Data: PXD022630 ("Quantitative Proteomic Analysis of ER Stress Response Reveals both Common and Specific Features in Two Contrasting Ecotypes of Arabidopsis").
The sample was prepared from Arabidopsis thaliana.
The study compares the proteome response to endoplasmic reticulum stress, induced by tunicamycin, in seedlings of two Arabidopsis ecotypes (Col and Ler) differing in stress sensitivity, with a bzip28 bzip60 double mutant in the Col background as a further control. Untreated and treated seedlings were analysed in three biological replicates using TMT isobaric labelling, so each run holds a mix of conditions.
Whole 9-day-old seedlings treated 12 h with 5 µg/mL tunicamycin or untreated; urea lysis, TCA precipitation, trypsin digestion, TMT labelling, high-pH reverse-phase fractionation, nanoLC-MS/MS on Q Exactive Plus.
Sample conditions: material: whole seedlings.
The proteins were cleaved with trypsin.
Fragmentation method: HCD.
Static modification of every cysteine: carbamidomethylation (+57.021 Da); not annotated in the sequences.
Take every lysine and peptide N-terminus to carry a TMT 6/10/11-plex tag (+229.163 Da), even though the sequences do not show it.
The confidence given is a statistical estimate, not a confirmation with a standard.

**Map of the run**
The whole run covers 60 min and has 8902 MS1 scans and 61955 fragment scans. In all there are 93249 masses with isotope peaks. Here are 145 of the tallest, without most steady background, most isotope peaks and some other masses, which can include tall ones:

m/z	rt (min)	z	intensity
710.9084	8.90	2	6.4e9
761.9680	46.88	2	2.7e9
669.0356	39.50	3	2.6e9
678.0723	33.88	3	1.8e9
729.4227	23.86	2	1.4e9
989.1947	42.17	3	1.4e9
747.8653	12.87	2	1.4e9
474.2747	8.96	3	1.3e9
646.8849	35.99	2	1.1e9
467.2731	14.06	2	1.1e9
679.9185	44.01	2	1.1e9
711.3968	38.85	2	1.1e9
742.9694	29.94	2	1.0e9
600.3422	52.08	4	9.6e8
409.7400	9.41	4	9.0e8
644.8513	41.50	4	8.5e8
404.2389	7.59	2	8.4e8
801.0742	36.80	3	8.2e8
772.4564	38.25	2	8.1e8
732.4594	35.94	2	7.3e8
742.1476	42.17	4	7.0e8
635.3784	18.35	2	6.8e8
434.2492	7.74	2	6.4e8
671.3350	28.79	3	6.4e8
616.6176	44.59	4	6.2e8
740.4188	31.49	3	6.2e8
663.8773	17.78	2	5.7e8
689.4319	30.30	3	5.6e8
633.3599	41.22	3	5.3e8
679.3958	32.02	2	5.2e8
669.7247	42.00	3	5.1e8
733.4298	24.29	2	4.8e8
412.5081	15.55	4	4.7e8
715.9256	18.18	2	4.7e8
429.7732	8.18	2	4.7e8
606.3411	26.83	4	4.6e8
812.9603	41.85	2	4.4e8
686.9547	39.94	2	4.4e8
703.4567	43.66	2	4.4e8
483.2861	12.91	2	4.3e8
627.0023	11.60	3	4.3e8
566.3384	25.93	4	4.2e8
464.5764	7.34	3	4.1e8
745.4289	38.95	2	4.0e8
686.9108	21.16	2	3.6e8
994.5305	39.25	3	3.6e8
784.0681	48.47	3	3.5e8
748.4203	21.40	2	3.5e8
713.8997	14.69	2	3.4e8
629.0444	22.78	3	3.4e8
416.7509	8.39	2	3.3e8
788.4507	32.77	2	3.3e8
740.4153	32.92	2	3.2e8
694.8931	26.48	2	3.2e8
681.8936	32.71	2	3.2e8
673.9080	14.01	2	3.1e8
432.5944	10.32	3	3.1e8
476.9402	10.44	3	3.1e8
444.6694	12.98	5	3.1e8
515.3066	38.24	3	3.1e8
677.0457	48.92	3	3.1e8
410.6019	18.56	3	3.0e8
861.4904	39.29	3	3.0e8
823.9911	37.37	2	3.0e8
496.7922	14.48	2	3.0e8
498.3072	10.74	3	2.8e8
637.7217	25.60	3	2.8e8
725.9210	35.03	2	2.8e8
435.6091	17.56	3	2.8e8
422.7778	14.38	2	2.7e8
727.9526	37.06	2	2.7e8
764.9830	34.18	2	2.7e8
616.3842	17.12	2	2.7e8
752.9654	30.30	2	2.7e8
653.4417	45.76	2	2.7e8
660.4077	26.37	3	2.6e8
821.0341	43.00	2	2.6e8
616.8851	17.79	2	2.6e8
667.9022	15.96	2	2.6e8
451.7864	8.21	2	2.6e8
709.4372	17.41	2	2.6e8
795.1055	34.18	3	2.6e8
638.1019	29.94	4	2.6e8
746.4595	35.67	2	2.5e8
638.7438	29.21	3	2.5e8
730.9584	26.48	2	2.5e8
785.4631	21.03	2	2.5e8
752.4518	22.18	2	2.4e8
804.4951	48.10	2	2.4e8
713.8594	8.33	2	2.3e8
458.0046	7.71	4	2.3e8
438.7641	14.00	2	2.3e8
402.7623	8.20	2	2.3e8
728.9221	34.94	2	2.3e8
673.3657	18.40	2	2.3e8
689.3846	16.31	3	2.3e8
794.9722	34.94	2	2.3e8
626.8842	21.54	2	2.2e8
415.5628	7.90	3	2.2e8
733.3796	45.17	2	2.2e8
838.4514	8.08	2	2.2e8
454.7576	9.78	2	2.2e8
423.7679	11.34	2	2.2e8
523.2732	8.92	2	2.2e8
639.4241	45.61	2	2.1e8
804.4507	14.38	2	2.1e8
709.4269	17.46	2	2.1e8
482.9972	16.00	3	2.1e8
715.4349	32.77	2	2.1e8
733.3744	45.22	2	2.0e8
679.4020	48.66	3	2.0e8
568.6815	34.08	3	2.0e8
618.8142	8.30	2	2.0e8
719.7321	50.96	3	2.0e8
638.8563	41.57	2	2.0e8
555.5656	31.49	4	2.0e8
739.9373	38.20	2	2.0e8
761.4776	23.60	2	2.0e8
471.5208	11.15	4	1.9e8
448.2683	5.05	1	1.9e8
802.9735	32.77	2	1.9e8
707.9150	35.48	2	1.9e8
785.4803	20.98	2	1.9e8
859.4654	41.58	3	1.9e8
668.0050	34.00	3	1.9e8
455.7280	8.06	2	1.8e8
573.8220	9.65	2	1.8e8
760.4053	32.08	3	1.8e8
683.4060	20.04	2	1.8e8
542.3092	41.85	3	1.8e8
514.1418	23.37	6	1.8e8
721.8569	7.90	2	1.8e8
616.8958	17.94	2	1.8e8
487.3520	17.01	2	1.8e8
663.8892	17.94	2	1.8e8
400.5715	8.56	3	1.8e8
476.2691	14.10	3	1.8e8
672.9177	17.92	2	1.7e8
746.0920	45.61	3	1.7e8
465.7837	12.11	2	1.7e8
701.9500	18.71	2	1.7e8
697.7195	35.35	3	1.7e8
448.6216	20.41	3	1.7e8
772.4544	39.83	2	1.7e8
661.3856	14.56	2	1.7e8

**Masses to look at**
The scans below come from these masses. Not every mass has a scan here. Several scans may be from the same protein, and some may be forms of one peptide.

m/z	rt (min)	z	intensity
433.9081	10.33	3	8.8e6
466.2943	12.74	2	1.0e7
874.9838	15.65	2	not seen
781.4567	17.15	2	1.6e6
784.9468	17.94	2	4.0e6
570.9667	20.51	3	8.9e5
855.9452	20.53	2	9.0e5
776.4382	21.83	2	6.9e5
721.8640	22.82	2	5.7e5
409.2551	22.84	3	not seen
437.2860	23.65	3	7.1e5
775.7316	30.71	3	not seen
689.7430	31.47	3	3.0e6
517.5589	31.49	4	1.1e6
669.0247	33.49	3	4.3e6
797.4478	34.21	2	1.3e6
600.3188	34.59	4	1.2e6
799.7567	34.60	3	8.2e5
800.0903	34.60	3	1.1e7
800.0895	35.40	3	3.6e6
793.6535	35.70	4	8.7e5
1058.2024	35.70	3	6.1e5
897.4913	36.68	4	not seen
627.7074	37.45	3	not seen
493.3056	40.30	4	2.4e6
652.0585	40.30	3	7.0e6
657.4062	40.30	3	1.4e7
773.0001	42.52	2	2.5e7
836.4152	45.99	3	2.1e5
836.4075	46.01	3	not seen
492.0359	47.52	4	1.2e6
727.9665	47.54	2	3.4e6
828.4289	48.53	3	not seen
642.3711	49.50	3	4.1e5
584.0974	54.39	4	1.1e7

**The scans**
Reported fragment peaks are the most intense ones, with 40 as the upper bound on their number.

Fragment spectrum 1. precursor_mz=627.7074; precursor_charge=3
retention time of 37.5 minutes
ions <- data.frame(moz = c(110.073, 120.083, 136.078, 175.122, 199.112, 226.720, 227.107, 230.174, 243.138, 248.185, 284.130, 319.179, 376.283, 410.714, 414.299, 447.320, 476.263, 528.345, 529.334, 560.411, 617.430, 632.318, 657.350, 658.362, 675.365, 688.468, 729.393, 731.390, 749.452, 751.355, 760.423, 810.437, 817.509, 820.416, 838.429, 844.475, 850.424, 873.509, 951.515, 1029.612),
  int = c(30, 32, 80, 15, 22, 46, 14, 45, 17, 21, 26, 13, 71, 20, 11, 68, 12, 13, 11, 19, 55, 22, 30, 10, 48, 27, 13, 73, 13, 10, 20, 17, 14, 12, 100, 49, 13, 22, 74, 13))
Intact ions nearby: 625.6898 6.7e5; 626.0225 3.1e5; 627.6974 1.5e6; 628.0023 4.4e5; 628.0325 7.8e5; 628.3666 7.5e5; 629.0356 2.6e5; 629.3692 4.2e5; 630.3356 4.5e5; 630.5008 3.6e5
Putative peptide: TN[Deamidated]AGTYLLEAGLAK (prob. 0.95)
From: Ribonuclease TUDOR 2 (TSN2, Q9FLT0)
Peaks accounted for: 136.078: Imm-Y, 230.174: tag ion, 243.138: int. LE, 376.283: y1, 447.320: y2, 560.411: y3, 617.430: y4, 657.350: b5-H2O, 658.362: b5-H2O 13C, 675.365: b5, 688.468: y5, 810.437: a6, 817.509: y6, 820.416: b6-H2O, 838.429: b6, 951.515: b7

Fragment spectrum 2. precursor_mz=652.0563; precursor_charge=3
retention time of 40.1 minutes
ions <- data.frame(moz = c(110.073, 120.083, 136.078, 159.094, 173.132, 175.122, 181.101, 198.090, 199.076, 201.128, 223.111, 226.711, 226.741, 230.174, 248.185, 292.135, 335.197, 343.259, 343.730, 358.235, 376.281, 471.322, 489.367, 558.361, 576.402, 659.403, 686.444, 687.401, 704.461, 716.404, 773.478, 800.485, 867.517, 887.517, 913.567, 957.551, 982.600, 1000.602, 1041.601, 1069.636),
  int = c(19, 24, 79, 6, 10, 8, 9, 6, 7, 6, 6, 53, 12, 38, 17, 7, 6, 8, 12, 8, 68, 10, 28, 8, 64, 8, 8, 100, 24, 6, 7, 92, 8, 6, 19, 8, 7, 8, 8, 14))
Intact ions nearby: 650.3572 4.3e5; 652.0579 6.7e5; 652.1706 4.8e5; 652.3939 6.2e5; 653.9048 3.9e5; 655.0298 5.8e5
Putative peptide: QLSELISSYQSLK (prob. 0.99)
From: Magnesium-chelatase subunit ChlH, chloroplastic (CHLH, Q9FNB0)
Peaks accounted for: 136.078: Imm-Y, 173.132: int. LS-CO, 201.128: int. LS, 230.174: tag ion, 292.135: int. YQ, 343.730: y4-H2O^2+, 358.235: b1, 376.281: y1, 471.322: b2, 489.367: y2, 558.361: b3, 576.402: y3, 659.403: a4, 686.444: y4-H2O, 687.401: b4, 704.461: y4, 800.485: b5, 867.517: y5, 913.567: b6, 982.600: b7-H2O, 1000.602: b7, 1041.601: y7, 1069.636: b8-H2O

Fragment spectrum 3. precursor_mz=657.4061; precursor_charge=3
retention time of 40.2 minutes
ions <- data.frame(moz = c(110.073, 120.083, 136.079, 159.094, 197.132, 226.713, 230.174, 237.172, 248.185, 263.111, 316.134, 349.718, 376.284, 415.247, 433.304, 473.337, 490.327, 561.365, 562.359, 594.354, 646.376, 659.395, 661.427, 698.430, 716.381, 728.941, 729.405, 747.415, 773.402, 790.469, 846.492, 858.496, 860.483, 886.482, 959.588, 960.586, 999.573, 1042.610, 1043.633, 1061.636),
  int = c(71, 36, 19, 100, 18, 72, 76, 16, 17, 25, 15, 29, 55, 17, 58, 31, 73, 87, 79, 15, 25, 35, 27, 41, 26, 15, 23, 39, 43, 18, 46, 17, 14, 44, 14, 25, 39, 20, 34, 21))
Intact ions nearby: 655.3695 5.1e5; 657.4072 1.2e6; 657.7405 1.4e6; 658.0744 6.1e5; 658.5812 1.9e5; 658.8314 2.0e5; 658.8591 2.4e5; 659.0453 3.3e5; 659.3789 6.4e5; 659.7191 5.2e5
Putative peptide: SSLETVLTVLHAGGK (prob. 0.99)
From: DNA gyrase subunit B, chloroplastic (GYRBC, Q9SS38) (or a close relative)
Peaks accounted for: 110.073: Imm-H, 230.174: tag ion, 349.718: y5^2+, 376.284: y1, 433.304: y2, 490.327: y3, 561.365: y4, 646.376: b4, 698.430: y5, 729.405: b5-H2O, 747.415: b5, 846.492: b6, 959.588: b7, 1042.610: b8-H2O

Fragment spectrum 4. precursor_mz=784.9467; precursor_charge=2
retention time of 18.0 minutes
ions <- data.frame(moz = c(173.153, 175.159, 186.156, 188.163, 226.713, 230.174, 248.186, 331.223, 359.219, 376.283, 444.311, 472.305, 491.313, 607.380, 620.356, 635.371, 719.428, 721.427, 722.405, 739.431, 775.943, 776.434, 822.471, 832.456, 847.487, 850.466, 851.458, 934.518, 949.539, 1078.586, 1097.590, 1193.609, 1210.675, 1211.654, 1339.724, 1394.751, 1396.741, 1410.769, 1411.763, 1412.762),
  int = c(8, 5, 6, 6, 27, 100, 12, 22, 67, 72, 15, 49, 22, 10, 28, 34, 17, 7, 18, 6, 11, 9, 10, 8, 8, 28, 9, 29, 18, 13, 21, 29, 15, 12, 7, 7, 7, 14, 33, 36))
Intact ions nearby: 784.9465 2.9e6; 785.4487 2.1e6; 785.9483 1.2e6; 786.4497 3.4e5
Putative peptide: ELYSQVEDK (prob. 0.99)
From: Magnesium-chelatase subunit ChlH, chloroplastic (CHLH, Q9FNB0)
Peaks accounted for: 230.174: tag ion, 331.223: a1, 359.219: b1, 376.283: y1, 444.311: a2, 472.305: b2, 491.313: y2, 607.380: a3, 620.356: y3, 635.371: b3, 719.428: y4, 722.405: b4, 775.943: prec-H2O^2+, 776.434: prec-NH3^2+, 822.471: a5, 832.456: b5-H2O, 847.487: y5, 850.466: b5, 851.458: b5 13C, 934.518: y6, 949.539: b6, 1078.586: b7, 1097.590: y7, 1193.609: b8, 1210.675: y8

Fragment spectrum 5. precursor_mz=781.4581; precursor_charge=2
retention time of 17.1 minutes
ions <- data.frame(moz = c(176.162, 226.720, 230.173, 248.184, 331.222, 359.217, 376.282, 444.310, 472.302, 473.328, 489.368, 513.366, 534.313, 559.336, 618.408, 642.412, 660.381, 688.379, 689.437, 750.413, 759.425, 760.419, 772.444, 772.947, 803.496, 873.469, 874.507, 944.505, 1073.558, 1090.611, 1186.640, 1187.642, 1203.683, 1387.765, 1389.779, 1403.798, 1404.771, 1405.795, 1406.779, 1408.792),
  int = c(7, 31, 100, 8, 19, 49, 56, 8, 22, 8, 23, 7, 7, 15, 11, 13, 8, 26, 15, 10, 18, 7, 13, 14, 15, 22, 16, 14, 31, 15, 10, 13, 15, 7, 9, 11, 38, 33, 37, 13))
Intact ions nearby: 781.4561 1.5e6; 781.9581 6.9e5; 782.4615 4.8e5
Putative peptide: ELSEANAEIK (prob. 0.99)
From: Microtubule-associated protein 70-1 (MAP70.1, Q9C9X0)
Peaks accounted for: 230.173: tag ion, 331.222: a1, 359.217: b1, 376.282: y1, 444.310: a2, 472.302: b2, 489.368: y2, 559.336: b3, 618.408: y3, 660.381: a4, 688.379: b4, 689.437: y4, 759.425: b5, 760.419: b5 13C, 772.444: prec-H2O^2+, 772.947: prec-NH3^2+, 803.496: y5, 873.469: b6, 874.507: y6, 944.505: b7, 1073.558: b8, 1090.611: y8, 1186.640: b9, 1187.642: b9 13C, 1203.683: y9

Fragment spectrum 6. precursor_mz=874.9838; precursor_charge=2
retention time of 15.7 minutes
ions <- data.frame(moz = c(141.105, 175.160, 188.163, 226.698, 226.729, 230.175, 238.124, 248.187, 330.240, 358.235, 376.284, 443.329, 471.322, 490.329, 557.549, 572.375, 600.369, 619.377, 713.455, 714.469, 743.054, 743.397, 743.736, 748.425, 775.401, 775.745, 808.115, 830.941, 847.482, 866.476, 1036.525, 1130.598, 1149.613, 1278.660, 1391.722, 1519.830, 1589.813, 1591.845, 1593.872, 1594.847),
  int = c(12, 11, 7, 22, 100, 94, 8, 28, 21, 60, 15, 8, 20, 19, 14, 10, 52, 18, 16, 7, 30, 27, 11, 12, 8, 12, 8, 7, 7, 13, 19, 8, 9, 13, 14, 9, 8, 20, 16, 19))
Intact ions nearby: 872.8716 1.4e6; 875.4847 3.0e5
Putative peptide: QIEICQEENK (prob. 0.99)
From: Microtubule-associated protein 70-1 (MAP70.1, Q9C9X0) (or a close relative)
Peaks accounted for: 230.175: tag ion, 330.240: a1, 358.235: b1, 376.284: y1, 443.329: a2, 471.322: b2, 490.329: y2, 572.375: a3, 600.369: b3, 619.377: y3, 713.455: b4, 714.469: b4 13C, 748.425: y4, 866.476: prec-NH3^2+, 1036.525: y6, 1130.598: b7, 1149.613: y7, 1278.660: y8, 1391.722: y9

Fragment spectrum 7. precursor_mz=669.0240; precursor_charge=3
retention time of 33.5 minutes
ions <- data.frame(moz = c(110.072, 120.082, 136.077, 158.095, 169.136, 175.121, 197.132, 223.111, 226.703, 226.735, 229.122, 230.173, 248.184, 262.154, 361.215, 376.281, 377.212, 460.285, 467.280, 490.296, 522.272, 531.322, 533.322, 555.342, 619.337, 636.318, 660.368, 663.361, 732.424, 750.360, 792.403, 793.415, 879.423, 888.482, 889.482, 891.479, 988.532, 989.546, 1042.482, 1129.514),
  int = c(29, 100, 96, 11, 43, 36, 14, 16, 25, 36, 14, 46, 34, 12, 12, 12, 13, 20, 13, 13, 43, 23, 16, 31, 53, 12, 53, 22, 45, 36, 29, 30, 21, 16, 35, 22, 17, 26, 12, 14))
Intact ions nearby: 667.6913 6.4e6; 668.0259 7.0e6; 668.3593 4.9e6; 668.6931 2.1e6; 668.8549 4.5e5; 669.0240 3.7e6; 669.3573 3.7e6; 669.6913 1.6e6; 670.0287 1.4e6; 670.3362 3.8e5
Putative peptide: MVAELDEPVEQNFVR (prob. 0.99)
From: Magnesium-chelatase subunit ChlH, chloroplastic (CHLH, Q9FNB0)
Peaks accounted for: 120.082: Imm-F, 158.095: y1-NH3, 175.121: y1, 230.173: tag ion, 361.215: b1, 460.285: b2, 531.322: b3, 660.368: b4, 663.361: y5, 792.403: y6, 793.415: y6 13C, 888.482: b6, 891.479: y7, 988.532: y8

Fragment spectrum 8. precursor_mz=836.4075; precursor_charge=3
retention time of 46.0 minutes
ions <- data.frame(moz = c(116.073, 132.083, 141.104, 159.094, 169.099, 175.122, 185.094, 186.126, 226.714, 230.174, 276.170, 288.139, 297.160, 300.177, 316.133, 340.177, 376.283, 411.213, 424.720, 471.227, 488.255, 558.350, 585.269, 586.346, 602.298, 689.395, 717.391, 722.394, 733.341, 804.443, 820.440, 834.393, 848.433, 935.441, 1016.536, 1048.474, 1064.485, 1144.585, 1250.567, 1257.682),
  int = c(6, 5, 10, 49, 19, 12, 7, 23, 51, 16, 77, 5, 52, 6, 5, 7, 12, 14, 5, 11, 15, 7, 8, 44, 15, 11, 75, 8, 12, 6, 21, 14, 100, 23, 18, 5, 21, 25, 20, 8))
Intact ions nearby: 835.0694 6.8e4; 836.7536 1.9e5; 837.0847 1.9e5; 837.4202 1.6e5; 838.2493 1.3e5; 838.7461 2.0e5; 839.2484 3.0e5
Putative peptide: GLGEMMPAQLWETTMNPDTR (prob. 0.99)
From: DNA gyrase subunit B, chloroplastic (GYRBC, Q9SS38)
Peaks accounted for: 141.104: int. PA-CO, 159.094: Imm-W, 169.099: int. PA, 175.122: y1, 230.174: tag ion, 276.170: y2, 288.139: int. WE-CO, 297.160: int. PAQ, 300.177: int. LW, 316.133: int. WE, 471.227: y4-NH3, 488.255: y4, 558.350: a4, 585.269: y5-NH3, 586.346: b4, 602.298: y5, 689.395: a5, 717.391: b5, 733.341: y6, 820.440: a6, 834.393: y7, 848.433: b6, 935.441: y8, 1016.536: b8, 1064.485: y9, 1144.585: b9, 1250.567: y10, 1257.682: b10

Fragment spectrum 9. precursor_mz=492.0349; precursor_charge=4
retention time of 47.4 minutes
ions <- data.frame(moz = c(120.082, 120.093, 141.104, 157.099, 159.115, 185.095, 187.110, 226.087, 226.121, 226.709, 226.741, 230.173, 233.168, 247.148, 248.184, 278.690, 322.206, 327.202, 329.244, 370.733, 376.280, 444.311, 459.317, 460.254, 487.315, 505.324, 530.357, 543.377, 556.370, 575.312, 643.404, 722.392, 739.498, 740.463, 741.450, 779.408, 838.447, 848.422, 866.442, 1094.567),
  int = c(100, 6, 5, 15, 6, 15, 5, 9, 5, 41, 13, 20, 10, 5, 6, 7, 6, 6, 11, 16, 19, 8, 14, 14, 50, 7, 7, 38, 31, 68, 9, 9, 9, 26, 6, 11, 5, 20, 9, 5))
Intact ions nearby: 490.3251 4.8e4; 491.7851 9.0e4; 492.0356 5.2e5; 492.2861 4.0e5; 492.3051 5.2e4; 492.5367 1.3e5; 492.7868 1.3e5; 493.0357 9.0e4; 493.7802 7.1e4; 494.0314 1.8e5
Putative peptide: VMDFGSVFLPSPT[Dehydrated]K (prob. 0.90)
From: Ribonuclease TUDOR 2 (TSN2, Q9FLT0)
Peaks accounted for: 120.082: Imm-F, 157.099: int. PS-CO, 159.115: int. SV-CO, 185.095: int. PS, 187.110: int. SV, 230.173: tag ion, 247.148: int. VF, 278.690: y3^2+, 322.206: y4^2+, 329.244: b1, 370.733: y5^2+, 376.280: y1, 459.317: y2, 556.370: y3, 575.312: b3, 643.404: y4, 722.392: b4, 740.463: y5, 779.408: b5, 838.447: a6, 848.422: b6-H2O, 866.442: b6, 1094.567: b8-H2O

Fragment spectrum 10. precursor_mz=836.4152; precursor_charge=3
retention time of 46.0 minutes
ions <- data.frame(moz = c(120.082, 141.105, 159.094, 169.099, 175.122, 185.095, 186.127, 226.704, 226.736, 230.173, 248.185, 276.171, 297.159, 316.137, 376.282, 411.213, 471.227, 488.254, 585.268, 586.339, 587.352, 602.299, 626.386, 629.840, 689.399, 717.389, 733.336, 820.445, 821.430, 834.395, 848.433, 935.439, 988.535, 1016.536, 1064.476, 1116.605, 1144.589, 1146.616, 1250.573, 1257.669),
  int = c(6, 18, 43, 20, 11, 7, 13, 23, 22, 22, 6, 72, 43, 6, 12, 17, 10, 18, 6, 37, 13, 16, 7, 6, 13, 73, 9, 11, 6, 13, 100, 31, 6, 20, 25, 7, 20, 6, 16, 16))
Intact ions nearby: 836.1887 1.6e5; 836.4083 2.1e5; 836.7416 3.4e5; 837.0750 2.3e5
Same precursor as scan 8 and at about the same time. Recurring here: that scan's y2, y4, y5, y6, y7, y8, y9 and y10.
Putative peptide: GLGEMMPAQLWETTMNPDTR (prob. 0.99)
From: DNA gyrase subunit B, chloroplastic (GYRBC, Q9SS38)
Peaks accounted for: 141.105: int. PA-CO, 159.094: Imm-W, 169.099: int. PA, 175.122: y1, 230.173: tag ion, 276.171: y2, 297.159: int. PAQ, 316.137: int. WE, 471.227: y4-NH3, 488.254: y4, 585.268: y5-NH3, 602.299: y5, 689.399: a5, 717.389: b5, 733.336: y6, 820.445: a6, 834.395: y7, 848.433: b6, 935.439: y8, 988.535: a8, 1016.536: b8, 1064.476: y9, 1116.605: a9, 1144.589: b9, 1250.573: y10, 1257.669: b10

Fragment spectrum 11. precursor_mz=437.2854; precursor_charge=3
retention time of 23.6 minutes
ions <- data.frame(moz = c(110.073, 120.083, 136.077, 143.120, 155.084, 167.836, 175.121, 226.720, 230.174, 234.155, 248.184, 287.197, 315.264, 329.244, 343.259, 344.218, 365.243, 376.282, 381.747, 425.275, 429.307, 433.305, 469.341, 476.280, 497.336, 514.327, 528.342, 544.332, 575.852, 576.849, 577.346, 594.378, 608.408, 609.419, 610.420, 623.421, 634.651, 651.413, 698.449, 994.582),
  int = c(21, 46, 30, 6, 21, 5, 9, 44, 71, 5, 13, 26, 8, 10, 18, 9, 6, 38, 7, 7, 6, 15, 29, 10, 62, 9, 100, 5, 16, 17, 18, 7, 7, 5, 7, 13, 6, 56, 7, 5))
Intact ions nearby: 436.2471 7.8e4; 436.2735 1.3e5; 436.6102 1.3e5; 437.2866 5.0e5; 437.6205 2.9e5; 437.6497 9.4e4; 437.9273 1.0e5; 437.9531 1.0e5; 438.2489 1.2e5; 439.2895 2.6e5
Putative peptide: no peptide assigned

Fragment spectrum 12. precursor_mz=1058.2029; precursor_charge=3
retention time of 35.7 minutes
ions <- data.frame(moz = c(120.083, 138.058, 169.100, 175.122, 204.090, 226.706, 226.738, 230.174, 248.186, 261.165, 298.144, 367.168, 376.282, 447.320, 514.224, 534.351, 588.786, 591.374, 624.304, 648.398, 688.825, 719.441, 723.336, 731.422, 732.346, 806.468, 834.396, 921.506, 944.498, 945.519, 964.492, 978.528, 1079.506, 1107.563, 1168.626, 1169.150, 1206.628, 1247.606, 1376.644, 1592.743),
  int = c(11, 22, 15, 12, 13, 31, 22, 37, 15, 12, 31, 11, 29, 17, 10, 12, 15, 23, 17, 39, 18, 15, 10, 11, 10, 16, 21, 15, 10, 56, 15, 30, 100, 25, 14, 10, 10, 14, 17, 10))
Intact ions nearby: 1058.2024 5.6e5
Putative peptide: LADCSSTDPAESEIFIVEGDSAGGSAK at M+1 (prob. 0.99)
From: DNA gyrase subunit B, chloroplastic (GYRBC, Q9SS38)
Peaks accounted for: 120.083: Imm-F, 169.100: int. PA, 230.174: tag ion, 261.165: int. IF, 298.144: int. PAE, 376.282: y1, 447.320: y2, 514.224: int. PAESE, 534.351: y3, 591.374: y4, 648.398: y5, 719.441: y6, 806.468: y7, 921.506: y8, 964.492: b7, 978.528: y9, 1079.506: b8, 1107.563: y10, 1206.628: y11, 1247.606: b10, 1376.644: b11, 1592.743: b13

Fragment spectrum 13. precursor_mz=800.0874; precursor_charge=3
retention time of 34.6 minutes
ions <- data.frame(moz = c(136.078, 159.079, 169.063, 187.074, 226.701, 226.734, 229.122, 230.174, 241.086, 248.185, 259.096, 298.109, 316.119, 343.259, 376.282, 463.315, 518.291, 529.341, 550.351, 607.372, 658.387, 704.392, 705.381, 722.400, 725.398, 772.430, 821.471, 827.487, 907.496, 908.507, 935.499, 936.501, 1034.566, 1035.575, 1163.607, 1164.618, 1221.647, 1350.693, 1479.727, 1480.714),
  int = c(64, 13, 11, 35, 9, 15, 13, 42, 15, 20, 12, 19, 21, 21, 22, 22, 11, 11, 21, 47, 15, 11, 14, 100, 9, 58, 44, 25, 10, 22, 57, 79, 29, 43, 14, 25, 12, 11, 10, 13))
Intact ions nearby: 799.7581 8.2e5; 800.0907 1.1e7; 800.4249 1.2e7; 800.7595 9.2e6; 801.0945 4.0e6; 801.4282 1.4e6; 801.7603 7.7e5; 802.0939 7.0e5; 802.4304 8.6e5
Putative peptide: IWENYVEGEEVVN[Deamidated]GSSK (prob. 0.99)
From: Ribonuclease TUDOR 2 (TSN2, Q9FLT0)
Peaks accounted for: 136.078: Imm-Y, 159.079: int. EG-CO, 169.063: int. EG-H2O, 187.074: int. EG, 229.122: int. VE, 230.174: tag ion, 241.086: int. EE-H2O, 259.096: int. EE, 298.109: int. EGE-H2O, 316.119: int. EGE, 343.259: b1, 376.282: y1, 463.315: y2, 529.341: b2, 550.351: y3, 607.372: y4, 658.387: b3, 704.392: y5-H2O, 722.400: y5, 772.430: b4, 821.471: y6, 907.496: a5, 935.499: b5, 1034.566: b6, 1163.607: b7

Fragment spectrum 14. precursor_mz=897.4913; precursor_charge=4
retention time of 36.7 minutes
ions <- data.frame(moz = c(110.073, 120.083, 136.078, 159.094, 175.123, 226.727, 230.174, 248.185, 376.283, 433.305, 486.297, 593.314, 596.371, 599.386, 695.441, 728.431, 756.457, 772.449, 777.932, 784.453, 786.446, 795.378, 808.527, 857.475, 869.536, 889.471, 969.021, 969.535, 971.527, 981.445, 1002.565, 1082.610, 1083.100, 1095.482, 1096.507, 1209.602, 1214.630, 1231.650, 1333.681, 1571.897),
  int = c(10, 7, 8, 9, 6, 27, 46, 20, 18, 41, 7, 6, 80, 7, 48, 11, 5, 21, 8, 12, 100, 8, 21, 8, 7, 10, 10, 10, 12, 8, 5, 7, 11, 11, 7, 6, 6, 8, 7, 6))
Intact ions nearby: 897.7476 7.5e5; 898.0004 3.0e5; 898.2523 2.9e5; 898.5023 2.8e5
Putative peptide: ANALEENWGKPPGNLNSDGENLLVYGK (prob. 0.99)
From: Magnesium-chelatase subunit ChlH, chloroplastic (CHLH, Q9FNB0)
Peaks accounted for: 136.078: Imm-Y, 159.094: Imm-W, 230.174: tag ion, 376.283: y1, 433.305: y2, 486.297: b3, 593.314: int. PPGNLN, 596.371: y3, 599.386: b4, 695.441: y4, 728.431: b5, 777.932: b10-NH3^2+, 786.446: b10^2+, 808.527: y5, 857.475: b6, 969.021: b14^2+, 969.535: b14^2+ 13C, 971.527: b7, 1082.610: b16^2+, 1083.100: b16^2+ 13C, 1214.630: b9, 1333.681: b21^2+, 1571.897: b10

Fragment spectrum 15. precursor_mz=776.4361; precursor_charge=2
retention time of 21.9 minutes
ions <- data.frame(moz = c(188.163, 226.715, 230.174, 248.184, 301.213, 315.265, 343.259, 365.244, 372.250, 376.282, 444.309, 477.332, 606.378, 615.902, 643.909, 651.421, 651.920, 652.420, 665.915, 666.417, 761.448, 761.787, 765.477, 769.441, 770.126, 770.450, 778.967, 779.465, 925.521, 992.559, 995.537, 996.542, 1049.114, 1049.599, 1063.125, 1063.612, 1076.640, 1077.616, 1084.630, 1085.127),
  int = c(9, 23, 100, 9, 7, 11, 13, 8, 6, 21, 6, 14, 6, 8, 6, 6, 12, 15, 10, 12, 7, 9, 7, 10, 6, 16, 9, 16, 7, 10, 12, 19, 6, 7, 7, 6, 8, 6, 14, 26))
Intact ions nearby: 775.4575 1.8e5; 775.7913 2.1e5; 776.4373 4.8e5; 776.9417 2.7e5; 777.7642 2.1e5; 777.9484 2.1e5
Putative peptide: AAYYSYVEK (prob. 0.70)
From: Magnesium-chelatase subunit ChlH, chloroplastic (CHLH, Q9FNB0), if the peptide is right
Peaks accounted for: 230.174: tag ion, 301.213: b1, 372.250: b2, 376.282: y1

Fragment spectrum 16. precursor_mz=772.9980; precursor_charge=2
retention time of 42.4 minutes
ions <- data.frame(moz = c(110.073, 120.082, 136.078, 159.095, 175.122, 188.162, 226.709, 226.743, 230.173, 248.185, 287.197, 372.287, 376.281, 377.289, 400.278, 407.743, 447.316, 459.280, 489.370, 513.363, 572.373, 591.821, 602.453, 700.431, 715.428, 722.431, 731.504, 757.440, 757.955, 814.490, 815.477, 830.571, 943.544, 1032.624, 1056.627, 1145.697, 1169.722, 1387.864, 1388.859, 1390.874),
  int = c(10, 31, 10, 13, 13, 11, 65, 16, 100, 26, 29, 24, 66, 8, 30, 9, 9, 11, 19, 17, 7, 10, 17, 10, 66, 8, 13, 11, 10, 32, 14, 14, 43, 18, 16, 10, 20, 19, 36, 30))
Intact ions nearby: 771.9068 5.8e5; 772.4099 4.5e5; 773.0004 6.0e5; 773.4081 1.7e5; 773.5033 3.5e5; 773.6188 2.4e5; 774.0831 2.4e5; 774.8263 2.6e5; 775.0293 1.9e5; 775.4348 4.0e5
Putative peptide: GILSDVELLK (prob. 0.99)
From: Magnesium-chelatase subunit ChlH, chloroplastic (CHLH, Q9FNB0)
Peaks accounted for: 230.173: tag ion, 287.197: b1, 372.287: a2, 376.281: y1, 377.289: y1 13C, 400.278: b2, 489.370: y2, 513.363: b3, 602.453: y3, 715.428: b5, 731.504: y4, 814.490: b6, 830.571: y5, 943.544: b7, 1032.624: y7, 1056.627: b8, 1145.697: y8, 1169.722: b9

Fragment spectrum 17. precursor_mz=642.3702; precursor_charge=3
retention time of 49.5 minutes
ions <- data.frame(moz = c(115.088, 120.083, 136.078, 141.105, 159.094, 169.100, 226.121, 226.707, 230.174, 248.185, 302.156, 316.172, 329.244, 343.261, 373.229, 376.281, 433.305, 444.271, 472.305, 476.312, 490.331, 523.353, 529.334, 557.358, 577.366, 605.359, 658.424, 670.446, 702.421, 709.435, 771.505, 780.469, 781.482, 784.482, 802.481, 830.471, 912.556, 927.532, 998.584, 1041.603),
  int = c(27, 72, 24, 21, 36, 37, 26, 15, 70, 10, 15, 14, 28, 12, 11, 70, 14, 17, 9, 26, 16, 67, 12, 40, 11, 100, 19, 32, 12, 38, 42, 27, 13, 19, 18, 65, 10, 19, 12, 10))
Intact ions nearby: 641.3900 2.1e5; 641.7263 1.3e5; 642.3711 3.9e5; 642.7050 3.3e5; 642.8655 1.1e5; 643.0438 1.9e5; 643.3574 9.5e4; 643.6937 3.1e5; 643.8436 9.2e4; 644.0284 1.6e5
Putative peptide: VFEPQPAFAWFK (prob. 0.99)
From: Tryptophan aminotransferase-related protein 2 (TAR2, Q94A02)
Peaks accounted for: 120.083: Imm-F, 141.105: int. PA-CO, 159.094: Imm-W, 169.100: int. PA, 226.121: int. PQ, 230.174: tag ion, 316.172: int. PAF, 329.244: b1, 376.281: y1, 476.312: b2, 523.353: y2, 577.366: a3, 605.359: b3, 702.421: b4, 709.435: y3, 780.469: y4, 781.482: y4 13C, 802.481: a5, 830.471: b5, 927.532: b6, 998.584: b7

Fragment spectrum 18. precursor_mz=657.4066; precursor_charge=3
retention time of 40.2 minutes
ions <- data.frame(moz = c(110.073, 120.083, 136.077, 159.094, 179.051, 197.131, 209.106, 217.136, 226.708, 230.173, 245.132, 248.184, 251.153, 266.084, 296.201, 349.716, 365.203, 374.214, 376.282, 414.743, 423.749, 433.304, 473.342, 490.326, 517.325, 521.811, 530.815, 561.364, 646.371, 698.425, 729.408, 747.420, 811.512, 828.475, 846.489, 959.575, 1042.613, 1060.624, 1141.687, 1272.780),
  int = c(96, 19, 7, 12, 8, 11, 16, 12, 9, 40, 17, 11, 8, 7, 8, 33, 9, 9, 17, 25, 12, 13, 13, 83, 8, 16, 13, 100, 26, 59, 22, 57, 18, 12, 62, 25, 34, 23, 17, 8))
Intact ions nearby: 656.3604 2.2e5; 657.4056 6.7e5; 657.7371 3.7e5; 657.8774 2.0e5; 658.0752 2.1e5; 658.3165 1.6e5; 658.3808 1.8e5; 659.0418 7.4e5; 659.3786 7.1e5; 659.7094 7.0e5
Same precursor as scan 3 and at about the same time. Recurring here: that scan's b6, b7, y1, y2, y3, y4, y5 and y5^2+.
Putative peptide: SSLETVLTVLHAGGK (prob. 0.99)
From: DNA gyrase subunit B, chloroplastic (GYRBC, Q9SS38) (or a close relative)
Peaks accounted for: 110.073: Imm-H, 209.106: int. HA, 230.173: tag ion, 251.153: int. LH, 349.716: y5^2+, 376.282: y1, 433.304: y2, 490.326: y3, 517.325: b3, 561.364: y4, 646.371: b4, 698.425: y5, 729.408: b5-H2O, 747.420: b5, 811.512: y6, 828.475: b6-H2O, 846.489: b6, 959.575: b7, 1042.613: b8-H2O, 1060.624: b8, 1141.687: b9-H2O, 1272.780: b10

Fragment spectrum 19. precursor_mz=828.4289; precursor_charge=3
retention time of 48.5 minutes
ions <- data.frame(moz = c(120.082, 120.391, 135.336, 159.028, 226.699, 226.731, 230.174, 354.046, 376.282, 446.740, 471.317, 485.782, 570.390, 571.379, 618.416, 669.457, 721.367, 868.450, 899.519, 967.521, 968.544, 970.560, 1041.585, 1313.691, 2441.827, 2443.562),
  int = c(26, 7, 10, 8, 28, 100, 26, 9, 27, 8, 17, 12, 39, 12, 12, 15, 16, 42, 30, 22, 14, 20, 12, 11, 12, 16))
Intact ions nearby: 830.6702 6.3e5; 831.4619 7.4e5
Putative peptide: QLVVDDAAETNMVFSSLMGAR (prob. 0.90)
From: DNA gyrase subunit B, chloroplastic (GYRBC, Q9SS38)
Peaks accounted for: 120.082: Imm-F, 230.174: tag ion, 471.317: b2, 570.390: b3, 669.457: b4, 721.367: y7, 868.450: y8, 899.519: b6, 967.521: y9, 970.560: b7, 1041.585: b8

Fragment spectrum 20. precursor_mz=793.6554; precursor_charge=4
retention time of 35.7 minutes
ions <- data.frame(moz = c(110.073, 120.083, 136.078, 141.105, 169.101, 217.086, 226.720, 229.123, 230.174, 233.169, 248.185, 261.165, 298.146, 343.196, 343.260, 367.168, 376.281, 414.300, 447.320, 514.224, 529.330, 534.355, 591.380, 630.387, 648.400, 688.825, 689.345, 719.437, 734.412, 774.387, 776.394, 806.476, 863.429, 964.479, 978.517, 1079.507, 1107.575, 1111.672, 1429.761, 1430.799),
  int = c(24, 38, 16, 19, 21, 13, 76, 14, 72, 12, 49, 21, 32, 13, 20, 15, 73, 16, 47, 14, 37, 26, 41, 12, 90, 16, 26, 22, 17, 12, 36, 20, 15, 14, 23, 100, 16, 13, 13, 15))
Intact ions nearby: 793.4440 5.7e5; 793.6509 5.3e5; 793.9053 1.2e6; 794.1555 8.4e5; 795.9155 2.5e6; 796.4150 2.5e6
Putative peptide: LADCSSTDPAESEIFIVEGDSAGGSAK (prob. 0.99)
From: DNA gyrase subunit B, chloroplastic (GYRBC, Q9SS38)
Peaks accounted for: 120.083: Imm-F, 141.105: int. PA-CO, 169.101: int. PA, 217.086: int. TD, 229.123: int. VE, 230.174: tag ion, 233.169: int. IF-CO, 261.165: int. IF, 298.146: int. PAE, 343.260: b1, 376.281: y1, 414.300: b2, 447.320: y2, 514.224: int. PAESE, 529.330: b3, 534.355: y3, 591.380: y4, 630.387: y5-H2O, 648.400: y5, 719.437: y6, 776.394: b5, 806.476: y7, 863.429: b6, 964.479: b7, 978.517: y9, 1079.507: b8, 1107.575: y10

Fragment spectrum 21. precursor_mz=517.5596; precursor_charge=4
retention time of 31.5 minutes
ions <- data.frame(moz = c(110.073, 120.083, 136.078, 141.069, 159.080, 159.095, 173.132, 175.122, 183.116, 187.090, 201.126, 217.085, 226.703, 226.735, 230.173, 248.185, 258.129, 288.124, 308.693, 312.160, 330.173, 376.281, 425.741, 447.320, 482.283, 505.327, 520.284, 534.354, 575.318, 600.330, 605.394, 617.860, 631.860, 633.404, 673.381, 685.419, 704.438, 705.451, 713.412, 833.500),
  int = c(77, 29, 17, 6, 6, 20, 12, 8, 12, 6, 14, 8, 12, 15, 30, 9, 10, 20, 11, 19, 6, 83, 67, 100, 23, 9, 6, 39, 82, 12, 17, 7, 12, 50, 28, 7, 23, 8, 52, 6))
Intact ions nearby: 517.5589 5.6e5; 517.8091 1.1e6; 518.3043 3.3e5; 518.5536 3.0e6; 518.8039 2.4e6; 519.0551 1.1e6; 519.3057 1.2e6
Putative peptide: DSPALHIADLTVASAK (prob. 0.99)
From: Ribonuclease TUDOR 2 (TSN2, Q9FLT0)
Peaks accounted for: 110.073: Imm-H, 141.069: int. AS-H2O, 159.080: int. AS, 173.132: int. TV-CO, 183.116: int. TV-H2O, 201.126: int. TV, 230.173: tag ion, 312.160: int. DLT-H2O, 330.173: int. DLT, 376.281: y1, 425.741: b6^2+, 447.320: y2, 482.283: b7^2+, 534.354: y3, 575.318: b9^2+, 600.330: b4, 605.394: y4, 631.860: b10^2+, 673.381: b11-H2O^2+, 685.419: a5, 713.412: b5

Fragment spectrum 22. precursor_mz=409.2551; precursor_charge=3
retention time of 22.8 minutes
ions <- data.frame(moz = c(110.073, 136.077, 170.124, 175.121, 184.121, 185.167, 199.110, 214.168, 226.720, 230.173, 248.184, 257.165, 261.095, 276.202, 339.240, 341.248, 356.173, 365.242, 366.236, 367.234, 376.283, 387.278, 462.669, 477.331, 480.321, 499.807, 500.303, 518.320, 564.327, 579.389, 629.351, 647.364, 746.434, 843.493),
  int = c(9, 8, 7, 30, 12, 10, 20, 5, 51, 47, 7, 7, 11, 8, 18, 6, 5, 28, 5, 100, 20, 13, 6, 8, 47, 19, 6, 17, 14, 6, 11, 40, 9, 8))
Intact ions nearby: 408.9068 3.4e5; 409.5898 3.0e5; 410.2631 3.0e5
Putative peptide: HLVEMLVR (prob. 0.99)
From: 3beta-hydroxysteroid-dehydrogenase/decarboxylase isoform 1 (3BETAHSD/D1, Q9FX01) (or a close relative)
Peaks accounted for: 110.073: Imm-H, 175.121: y1, 184.121: b1^2+, 230.173: tag ion, 257.165: y2-NH3, 261.095: int. EM, 339.240: a1, 367.234: b1, 387.278: y3, 480.321: b2, 500.303: y4-H2O, 518.320: y4, 579.389: b3, 629.351: y5-H2O, 647.364: y5, 746.434: y6

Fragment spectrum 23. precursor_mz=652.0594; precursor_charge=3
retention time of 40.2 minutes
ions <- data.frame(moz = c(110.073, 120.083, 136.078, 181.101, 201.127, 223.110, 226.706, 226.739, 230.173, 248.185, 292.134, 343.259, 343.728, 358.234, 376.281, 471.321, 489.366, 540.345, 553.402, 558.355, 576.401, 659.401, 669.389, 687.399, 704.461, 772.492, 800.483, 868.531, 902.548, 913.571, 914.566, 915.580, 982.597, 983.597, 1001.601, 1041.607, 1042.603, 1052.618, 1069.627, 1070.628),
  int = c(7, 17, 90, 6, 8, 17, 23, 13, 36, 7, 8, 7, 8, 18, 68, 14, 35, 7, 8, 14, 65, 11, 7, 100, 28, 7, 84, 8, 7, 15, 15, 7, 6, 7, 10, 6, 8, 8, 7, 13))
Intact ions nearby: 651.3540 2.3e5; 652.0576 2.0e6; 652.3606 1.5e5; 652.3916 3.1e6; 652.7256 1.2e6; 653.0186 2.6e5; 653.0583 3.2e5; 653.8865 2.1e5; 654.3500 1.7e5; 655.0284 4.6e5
The same precursor as scan 2 and at about the same time. The peaks in common include scan 2's b3, b4, b5, b6, y1, y2, y3 and y4.
Putative peptide: QLSELISSYQSLK (prob. 0.99)
From: Magnesium-chelatase subunit ChlH, chloroplastic (CHLH, Q9FNB0)
Peaks accounted for: 136.078: Imm-Y, 201.127: int. LS, 230.173: tag ion, 292.134: int. YQ, 343.728: y4-H2O^2+, 358.234: b1, 376.281: y1, 471.321: b2, 489.366: y2, 540.345: b3-H2O, 558.355: b3, 576.401: y3, 659.401: a4, 669.389: b4-H2O, 687.399: b4, 704.461: y4, 772.492: a5, 800.483: b5, 913.571: b6, 914.566: b6 13C, 915.580: b6 13C2, 982.597: b7-H2O, 983.597: b7-H2O 13C, 1069.627: b8-H2O

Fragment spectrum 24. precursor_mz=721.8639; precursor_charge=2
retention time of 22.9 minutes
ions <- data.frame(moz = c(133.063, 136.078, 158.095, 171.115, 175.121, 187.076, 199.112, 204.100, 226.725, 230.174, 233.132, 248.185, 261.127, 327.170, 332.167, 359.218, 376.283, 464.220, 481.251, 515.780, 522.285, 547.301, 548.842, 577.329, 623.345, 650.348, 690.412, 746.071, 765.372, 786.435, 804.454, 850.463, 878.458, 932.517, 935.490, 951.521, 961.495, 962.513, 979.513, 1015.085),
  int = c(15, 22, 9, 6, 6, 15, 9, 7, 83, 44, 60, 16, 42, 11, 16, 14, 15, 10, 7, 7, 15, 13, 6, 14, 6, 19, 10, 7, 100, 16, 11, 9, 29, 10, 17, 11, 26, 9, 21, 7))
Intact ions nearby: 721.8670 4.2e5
Putative peptide: EYQDLTPYAN (prob. 0.99)
From: Magnesium-chelatase subunit ChlH, chloroplastic (CHLH, Q9FNB0)
Peaks accounted for: 133.063: y1, 136.078: Imm-Y, 187.076: y2-NH3, 204.100: y2, 230.174: tag ion, 332.167: int. PYA, 359.218: b1, 464.220: y4, 522.285: b2, 650.348: b3, 765.372: b4, 850.463: a5, 878.458: b5, 951.521: a6, 961.495: b6-H2O, 962.513: b6-H2O 13C, 979.513: b6

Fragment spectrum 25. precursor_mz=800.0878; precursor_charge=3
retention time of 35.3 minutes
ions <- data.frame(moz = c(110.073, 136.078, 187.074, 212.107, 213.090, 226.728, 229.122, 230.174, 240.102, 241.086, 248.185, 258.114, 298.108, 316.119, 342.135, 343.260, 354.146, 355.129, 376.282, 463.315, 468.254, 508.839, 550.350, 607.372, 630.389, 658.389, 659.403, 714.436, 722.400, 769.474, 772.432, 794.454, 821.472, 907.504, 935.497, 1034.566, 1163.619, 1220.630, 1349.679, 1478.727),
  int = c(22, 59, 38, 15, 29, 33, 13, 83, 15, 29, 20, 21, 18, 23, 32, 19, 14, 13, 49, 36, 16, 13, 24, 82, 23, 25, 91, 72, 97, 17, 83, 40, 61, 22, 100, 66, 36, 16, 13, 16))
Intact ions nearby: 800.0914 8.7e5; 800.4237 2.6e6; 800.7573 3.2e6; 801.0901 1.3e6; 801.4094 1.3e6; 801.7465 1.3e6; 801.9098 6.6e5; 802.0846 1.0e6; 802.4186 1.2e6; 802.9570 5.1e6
The same precursor as scan 13. The peaks in common include that scan's b6, b7, y1, y2, y3, y4, y5 and y6.
Putative peptide: IWENYVEGEEVVN[Deamidated]GSSK (prob. 0.99)
From: Ribonuclease TUDOR 2 (TSN2, Q9FLT0)
Peaks accounted for: 136.078: Imm-Y, 187.074: int. EG, 229.122: int. VE, 230.174: tag ion, 298.108: int. EGE-H2O, 316.119: int. EGE, 343.260: b1, 376.282: y1, 463.315: y2, 550.350: y3, 607.372: y4, 630.389: a3, 658.389: b3, 722.400: y5, 772.432: b4, 821.472: y6, 907.504: a5, 935.497: b5, 1034.566: b6, 1163.619: b7, 1220.630: b8, 1349.679: b9, 1478.727: b10

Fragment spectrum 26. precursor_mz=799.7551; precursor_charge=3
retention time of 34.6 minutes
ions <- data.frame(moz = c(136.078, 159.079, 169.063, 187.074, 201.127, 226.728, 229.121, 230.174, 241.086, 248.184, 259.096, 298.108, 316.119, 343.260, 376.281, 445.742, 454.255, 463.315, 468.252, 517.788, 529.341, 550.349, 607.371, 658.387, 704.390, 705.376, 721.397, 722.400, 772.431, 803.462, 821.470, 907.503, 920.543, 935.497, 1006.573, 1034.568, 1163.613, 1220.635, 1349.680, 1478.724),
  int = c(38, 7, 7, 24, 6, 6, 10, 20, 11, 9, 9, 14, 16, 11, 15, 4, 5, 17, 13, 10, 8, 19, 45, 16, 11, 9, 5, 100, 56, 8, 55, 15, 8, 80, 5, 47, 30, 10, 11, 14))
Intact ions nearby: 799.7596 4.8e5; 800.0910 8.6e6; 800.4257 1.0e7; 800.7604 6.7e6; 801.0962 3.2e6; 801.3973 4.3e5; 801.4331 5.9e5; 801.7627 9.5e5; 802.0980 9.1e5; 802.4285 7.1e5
Compared with scan 13, this peptide measures about 1.00 Da lighter. Shared peaks include scan 13's b4, b5, b6, b7, y1, y2, y3 and y4.
Putative peptide: IWENYVEGEEVVNGSSK (prob. 0.99)
From: Ribonuclease TUDOR 2 (TSN2, Q9FLT0)
Peaks accounted for: 136.078: Imm-Y, 159.079: int. EG-CO, 169.063: int. EG-H2O, 187.074: int. EG, 201.127: int. VE-CO, 229.121: int. VE, 230.174: tag ion, 241.086: int. EE-H2O, 259.096: int. EE, 298.108: int. EGE-H2O, 316.119: int. EGE, 343.260: b1, 376.281: y1, 463.315: y2, 529.341: b2, 550.349: y3, 607.371: y4, 658.387: b3, 704.390: y5-NH3, 772.431: b4, 803.462: y6-NH3, 907.503: a5, 935.497: b5, 1006.573: a6, 1034.568: b6, 1163.613: b7, 1220.635: b8, 1349.680: b9, 1478.724: b10

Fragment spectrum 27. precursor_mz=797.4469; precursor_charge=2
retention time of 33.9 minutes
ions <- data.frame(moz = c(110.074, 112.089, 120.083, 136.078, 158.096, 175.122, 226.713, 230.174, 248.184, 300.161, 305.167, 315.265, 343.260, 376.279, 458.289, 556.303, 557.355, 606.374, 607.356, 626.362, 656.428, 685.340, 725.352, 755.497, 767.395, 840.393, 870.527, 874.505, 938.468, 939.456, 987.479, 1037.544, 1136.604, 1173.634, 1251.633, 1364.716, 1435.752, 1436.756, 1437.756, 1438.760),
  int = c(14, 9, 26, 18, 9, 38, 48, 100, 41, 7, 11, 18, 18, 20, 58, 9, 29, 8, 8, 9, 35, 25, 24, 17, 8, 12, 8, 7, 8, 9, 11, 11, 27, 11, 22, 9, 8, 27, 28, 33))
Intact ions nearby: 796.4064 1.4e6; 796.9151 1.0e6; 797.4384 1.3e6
Putative peptide: IDVVVNCSGVFR (prob. 0.99)
From: Magnesium-chelatase subunit ChlH, chloroplastic (CHLH, Q9FNB0)
Peaks accounted for: 112.089: Imm-R-NH3, 120.083: Imm-F, 158.096: y1-NH3, 175.122: y1, 230.174: tag ion, 305.167: y2-NH3, 315.265: a1, 343.260: b1, 458.289: b2, 557.355: b3, 656.428: b4, 725.352: y6, 755.497: b5, 938.468: y8, 939.456: y8 13C, 1037.544: y9, 1136.604: y10, 1173.634: b9, 1251.633: y11

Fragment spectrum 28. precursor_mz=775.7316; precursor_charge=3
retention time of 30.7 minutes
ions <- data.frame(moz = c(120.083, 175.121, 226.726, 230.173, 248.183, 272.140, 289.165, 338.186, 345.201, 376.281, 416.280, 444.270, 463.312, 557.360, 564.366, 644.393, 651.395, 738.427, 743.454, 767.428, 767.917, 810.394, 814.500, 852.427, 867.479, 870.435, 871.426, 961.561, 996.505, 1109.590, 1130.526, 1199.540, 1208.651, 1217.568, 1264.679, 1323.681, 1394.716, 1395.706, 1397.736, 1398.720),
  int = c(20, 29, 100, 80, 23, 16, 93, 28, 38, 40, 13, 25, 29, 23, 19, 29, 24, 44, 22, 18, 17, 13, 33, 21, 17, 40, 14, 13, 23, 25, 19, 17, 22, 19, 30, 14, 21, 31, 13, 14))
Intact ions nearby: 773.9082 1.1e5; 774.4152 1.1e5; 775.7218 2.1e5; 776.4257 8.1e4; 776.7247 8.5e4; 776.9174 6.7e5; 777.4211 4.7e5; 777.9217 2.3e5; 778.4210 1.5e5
Putative peptide: SFMSSTMESLQESSTSK (prob. 0.99)
From: DNA gyrase subunit B, chloroplastic (GYRBC, Q9SS38)
Peaks accounted for: 120.083: Imm-F, 230.173: tag ion, 376.281: y1, 463.312: y2, 564.366: y3, 651.395: y4, 738.427: y5, 852.427: b6-H2O, 867.479: y6, 870.435: b6, 871.426: b6 13C, 1130.526: b8, 1199.540: b9-H2O, 1217.568: b9

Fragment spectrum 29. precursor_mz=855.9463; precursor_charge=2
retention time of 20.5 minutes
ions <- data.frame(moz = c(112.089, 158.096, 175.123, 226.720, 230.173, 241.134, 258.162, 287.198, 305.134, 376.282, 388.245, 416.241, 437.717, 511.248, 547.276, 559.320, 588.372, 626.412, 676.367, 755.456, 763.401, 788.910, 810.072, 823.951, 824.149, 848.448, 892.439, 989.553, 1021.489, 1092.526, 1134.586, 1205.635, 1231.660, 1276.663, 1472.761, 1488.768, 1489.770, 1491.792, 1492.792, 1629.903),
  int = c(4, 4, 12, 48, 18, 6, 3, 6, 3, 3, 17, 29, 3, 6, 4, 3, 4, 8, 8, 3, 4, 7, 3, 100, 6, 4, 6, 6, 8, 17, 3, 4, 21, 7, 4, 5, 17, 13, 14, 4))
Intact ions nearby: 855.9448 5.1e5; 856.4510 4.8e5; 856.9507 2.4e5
Putative peptide: GEPYSEEAIALM[Oxidation]R (prob. 0.99)
From: Ribonuclease TUDOR 2 (TSN2, Q9FLT0)
Peaks accounted for: 112.089: Imm-R-NH3, 158.096: y1-NH3, 175.123: y1, 230.173: tag ion, 258.162: y2-CH4SO, 287.198: b1, 305.134: y2-NH3, 388.245: a2, 416.241: b2, 626.412: y6-CH4SO, 676.367: b4, 755.456: y7-CH4SO, 763.401: b5, 823.951: prec-CH4SO^2+, 892.439: b6, 1021.489: b7, 1092.526: b8, 1205.635: b9, 1231.660: y11-CH4SO, 1276.663: b10, 1472.761: b12-CH4SO

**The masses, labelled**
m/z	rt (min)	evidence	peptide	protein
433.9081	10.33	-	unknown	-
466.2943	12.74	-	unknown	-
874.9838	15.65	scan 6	QIEICQEENK	MAP70.1 (or a close relative)
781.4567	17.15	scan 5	ELSEANAEIK	MAP70.1
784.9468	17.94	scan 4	ELYSQVEDK	CHLH
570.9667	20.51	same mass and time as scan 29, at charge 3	GEPYSEEAIALM[Oxidation]R	TSN2
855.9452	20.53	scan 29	GEPYSEEAIALM[Oxidation]R	TSN2
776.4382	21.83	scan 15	AAYYSYVEK (uncertain)	CHLH, if the peptide is right
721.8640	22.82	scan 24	EYQDLTPYAN	CHLH
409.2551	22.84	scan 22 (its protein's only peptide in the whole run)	HLVEMLVR	3BETAHSD/D1 (or a close relative) (rests on one peptide)
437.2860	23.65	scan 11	unknown	-
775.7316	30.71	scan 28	SFMSSTMESLQESSTSK	GYRBC
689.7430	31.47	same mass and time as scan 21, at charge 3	DSPALHIADLTVASAK	TSN2
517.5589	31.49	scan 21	DSPALHIADLTVASAK	TSN2
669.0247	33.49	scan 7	MVAELDEPVEQNFVR	CHLH
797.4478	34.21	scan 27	IDVVVNCSGVFR	CHLH
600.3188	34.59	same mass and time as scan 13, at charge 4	IWENYVEGEEVVN[Deamidated]GSSK	TSN2
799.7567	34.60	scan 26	IWENYVEGEEVVNGSSK	TSN2
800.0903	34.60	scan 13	IWENYVEGEEVVN[Deamidated]GSSK	TSN2
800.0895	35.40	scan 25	IWENYVEGEEVVN[Deamidated]GSSK	TSN2
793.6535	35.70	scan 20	LADCSSTDPAESEIFIVEGDSAGGSAK	GYRBC
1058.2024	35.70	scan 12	LADCSSTDPAESEIFIVEGDSAGGSAK at M+1	GYRBC
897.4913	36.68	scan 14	ANALEENWGKPPGNLNSDGENLLVYGK	CHLH
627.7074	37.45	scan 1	TN[Deamidated]AGTYLLEAGLAK	TSN2
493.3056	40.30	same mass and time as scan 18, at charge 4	SSLETVLTVLHAGGK	GYRBC (or a close relative)
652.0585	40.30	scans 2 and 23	QLSELISSYQSLK	CHLH
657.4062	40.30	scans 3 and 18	SSLETVLTVLHAGGK	GYRBC (or a close relative)
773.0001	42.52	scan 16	GILSDVELLK	CHLH
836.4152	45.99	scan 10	GLGEMMPAQLWETTMNPDTR	GYRBC
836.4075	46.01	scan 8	GLGEMMPAQLWETTMNPDTR	GYRBC
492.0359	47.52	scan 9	VMDFGSVFLPSPT[Dehydrated]K	TSN2
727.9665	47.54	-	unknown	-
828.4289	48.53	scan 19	QLVVDDAAETNMVFSSLMGAR	GYRBC
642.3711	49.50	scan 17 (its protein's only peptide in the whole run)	VFEPQPAFAWFK	TAR2 (rests on one peptide)
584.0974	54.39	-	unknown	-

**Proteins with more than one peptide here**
- Scans 1, 9, 13, 21, 25, 26 and 29: 5 peptides of Ribonuclease TUDOR 2 (TSN2, Q9FLT0). These scans cover residues 479-492, 554-569, 621-633, 665-678 and 708-724 of its 985 residues.
- Scans 2, 4, 7, 14, 16, 23, 24 and 27: 7 peptides of Magnesium-chelatase subunit ChlH, chloroplastic (CHLH, Q9FNB0). These scans cover residues 578-612, 738-750, 866-875, 1080-1091, 1107-1121 and 1367-1375 of its 1381 residues. Scan 15 may belong here too.
- Scans 3, 8, 10, 12, 18, 19, 20 and 28: 5 peptides of DNA gyrase subunit B, chloroplastic (GYRBC, Q9SS38). These scans cover residues 71-87, 172-186, 500-526, 665-684 and 688-708 of its 730 residues. 1 of the peptides could also come from a close relative.
- Scans 5 and 6: 2 peptides of Microtubule-associated protein 70-1 (MAP70.1, Q9C9X0). These scans cover residues 85-94 and 240-249 of its 622 residues. 1 of the peptides could also come from a close relative.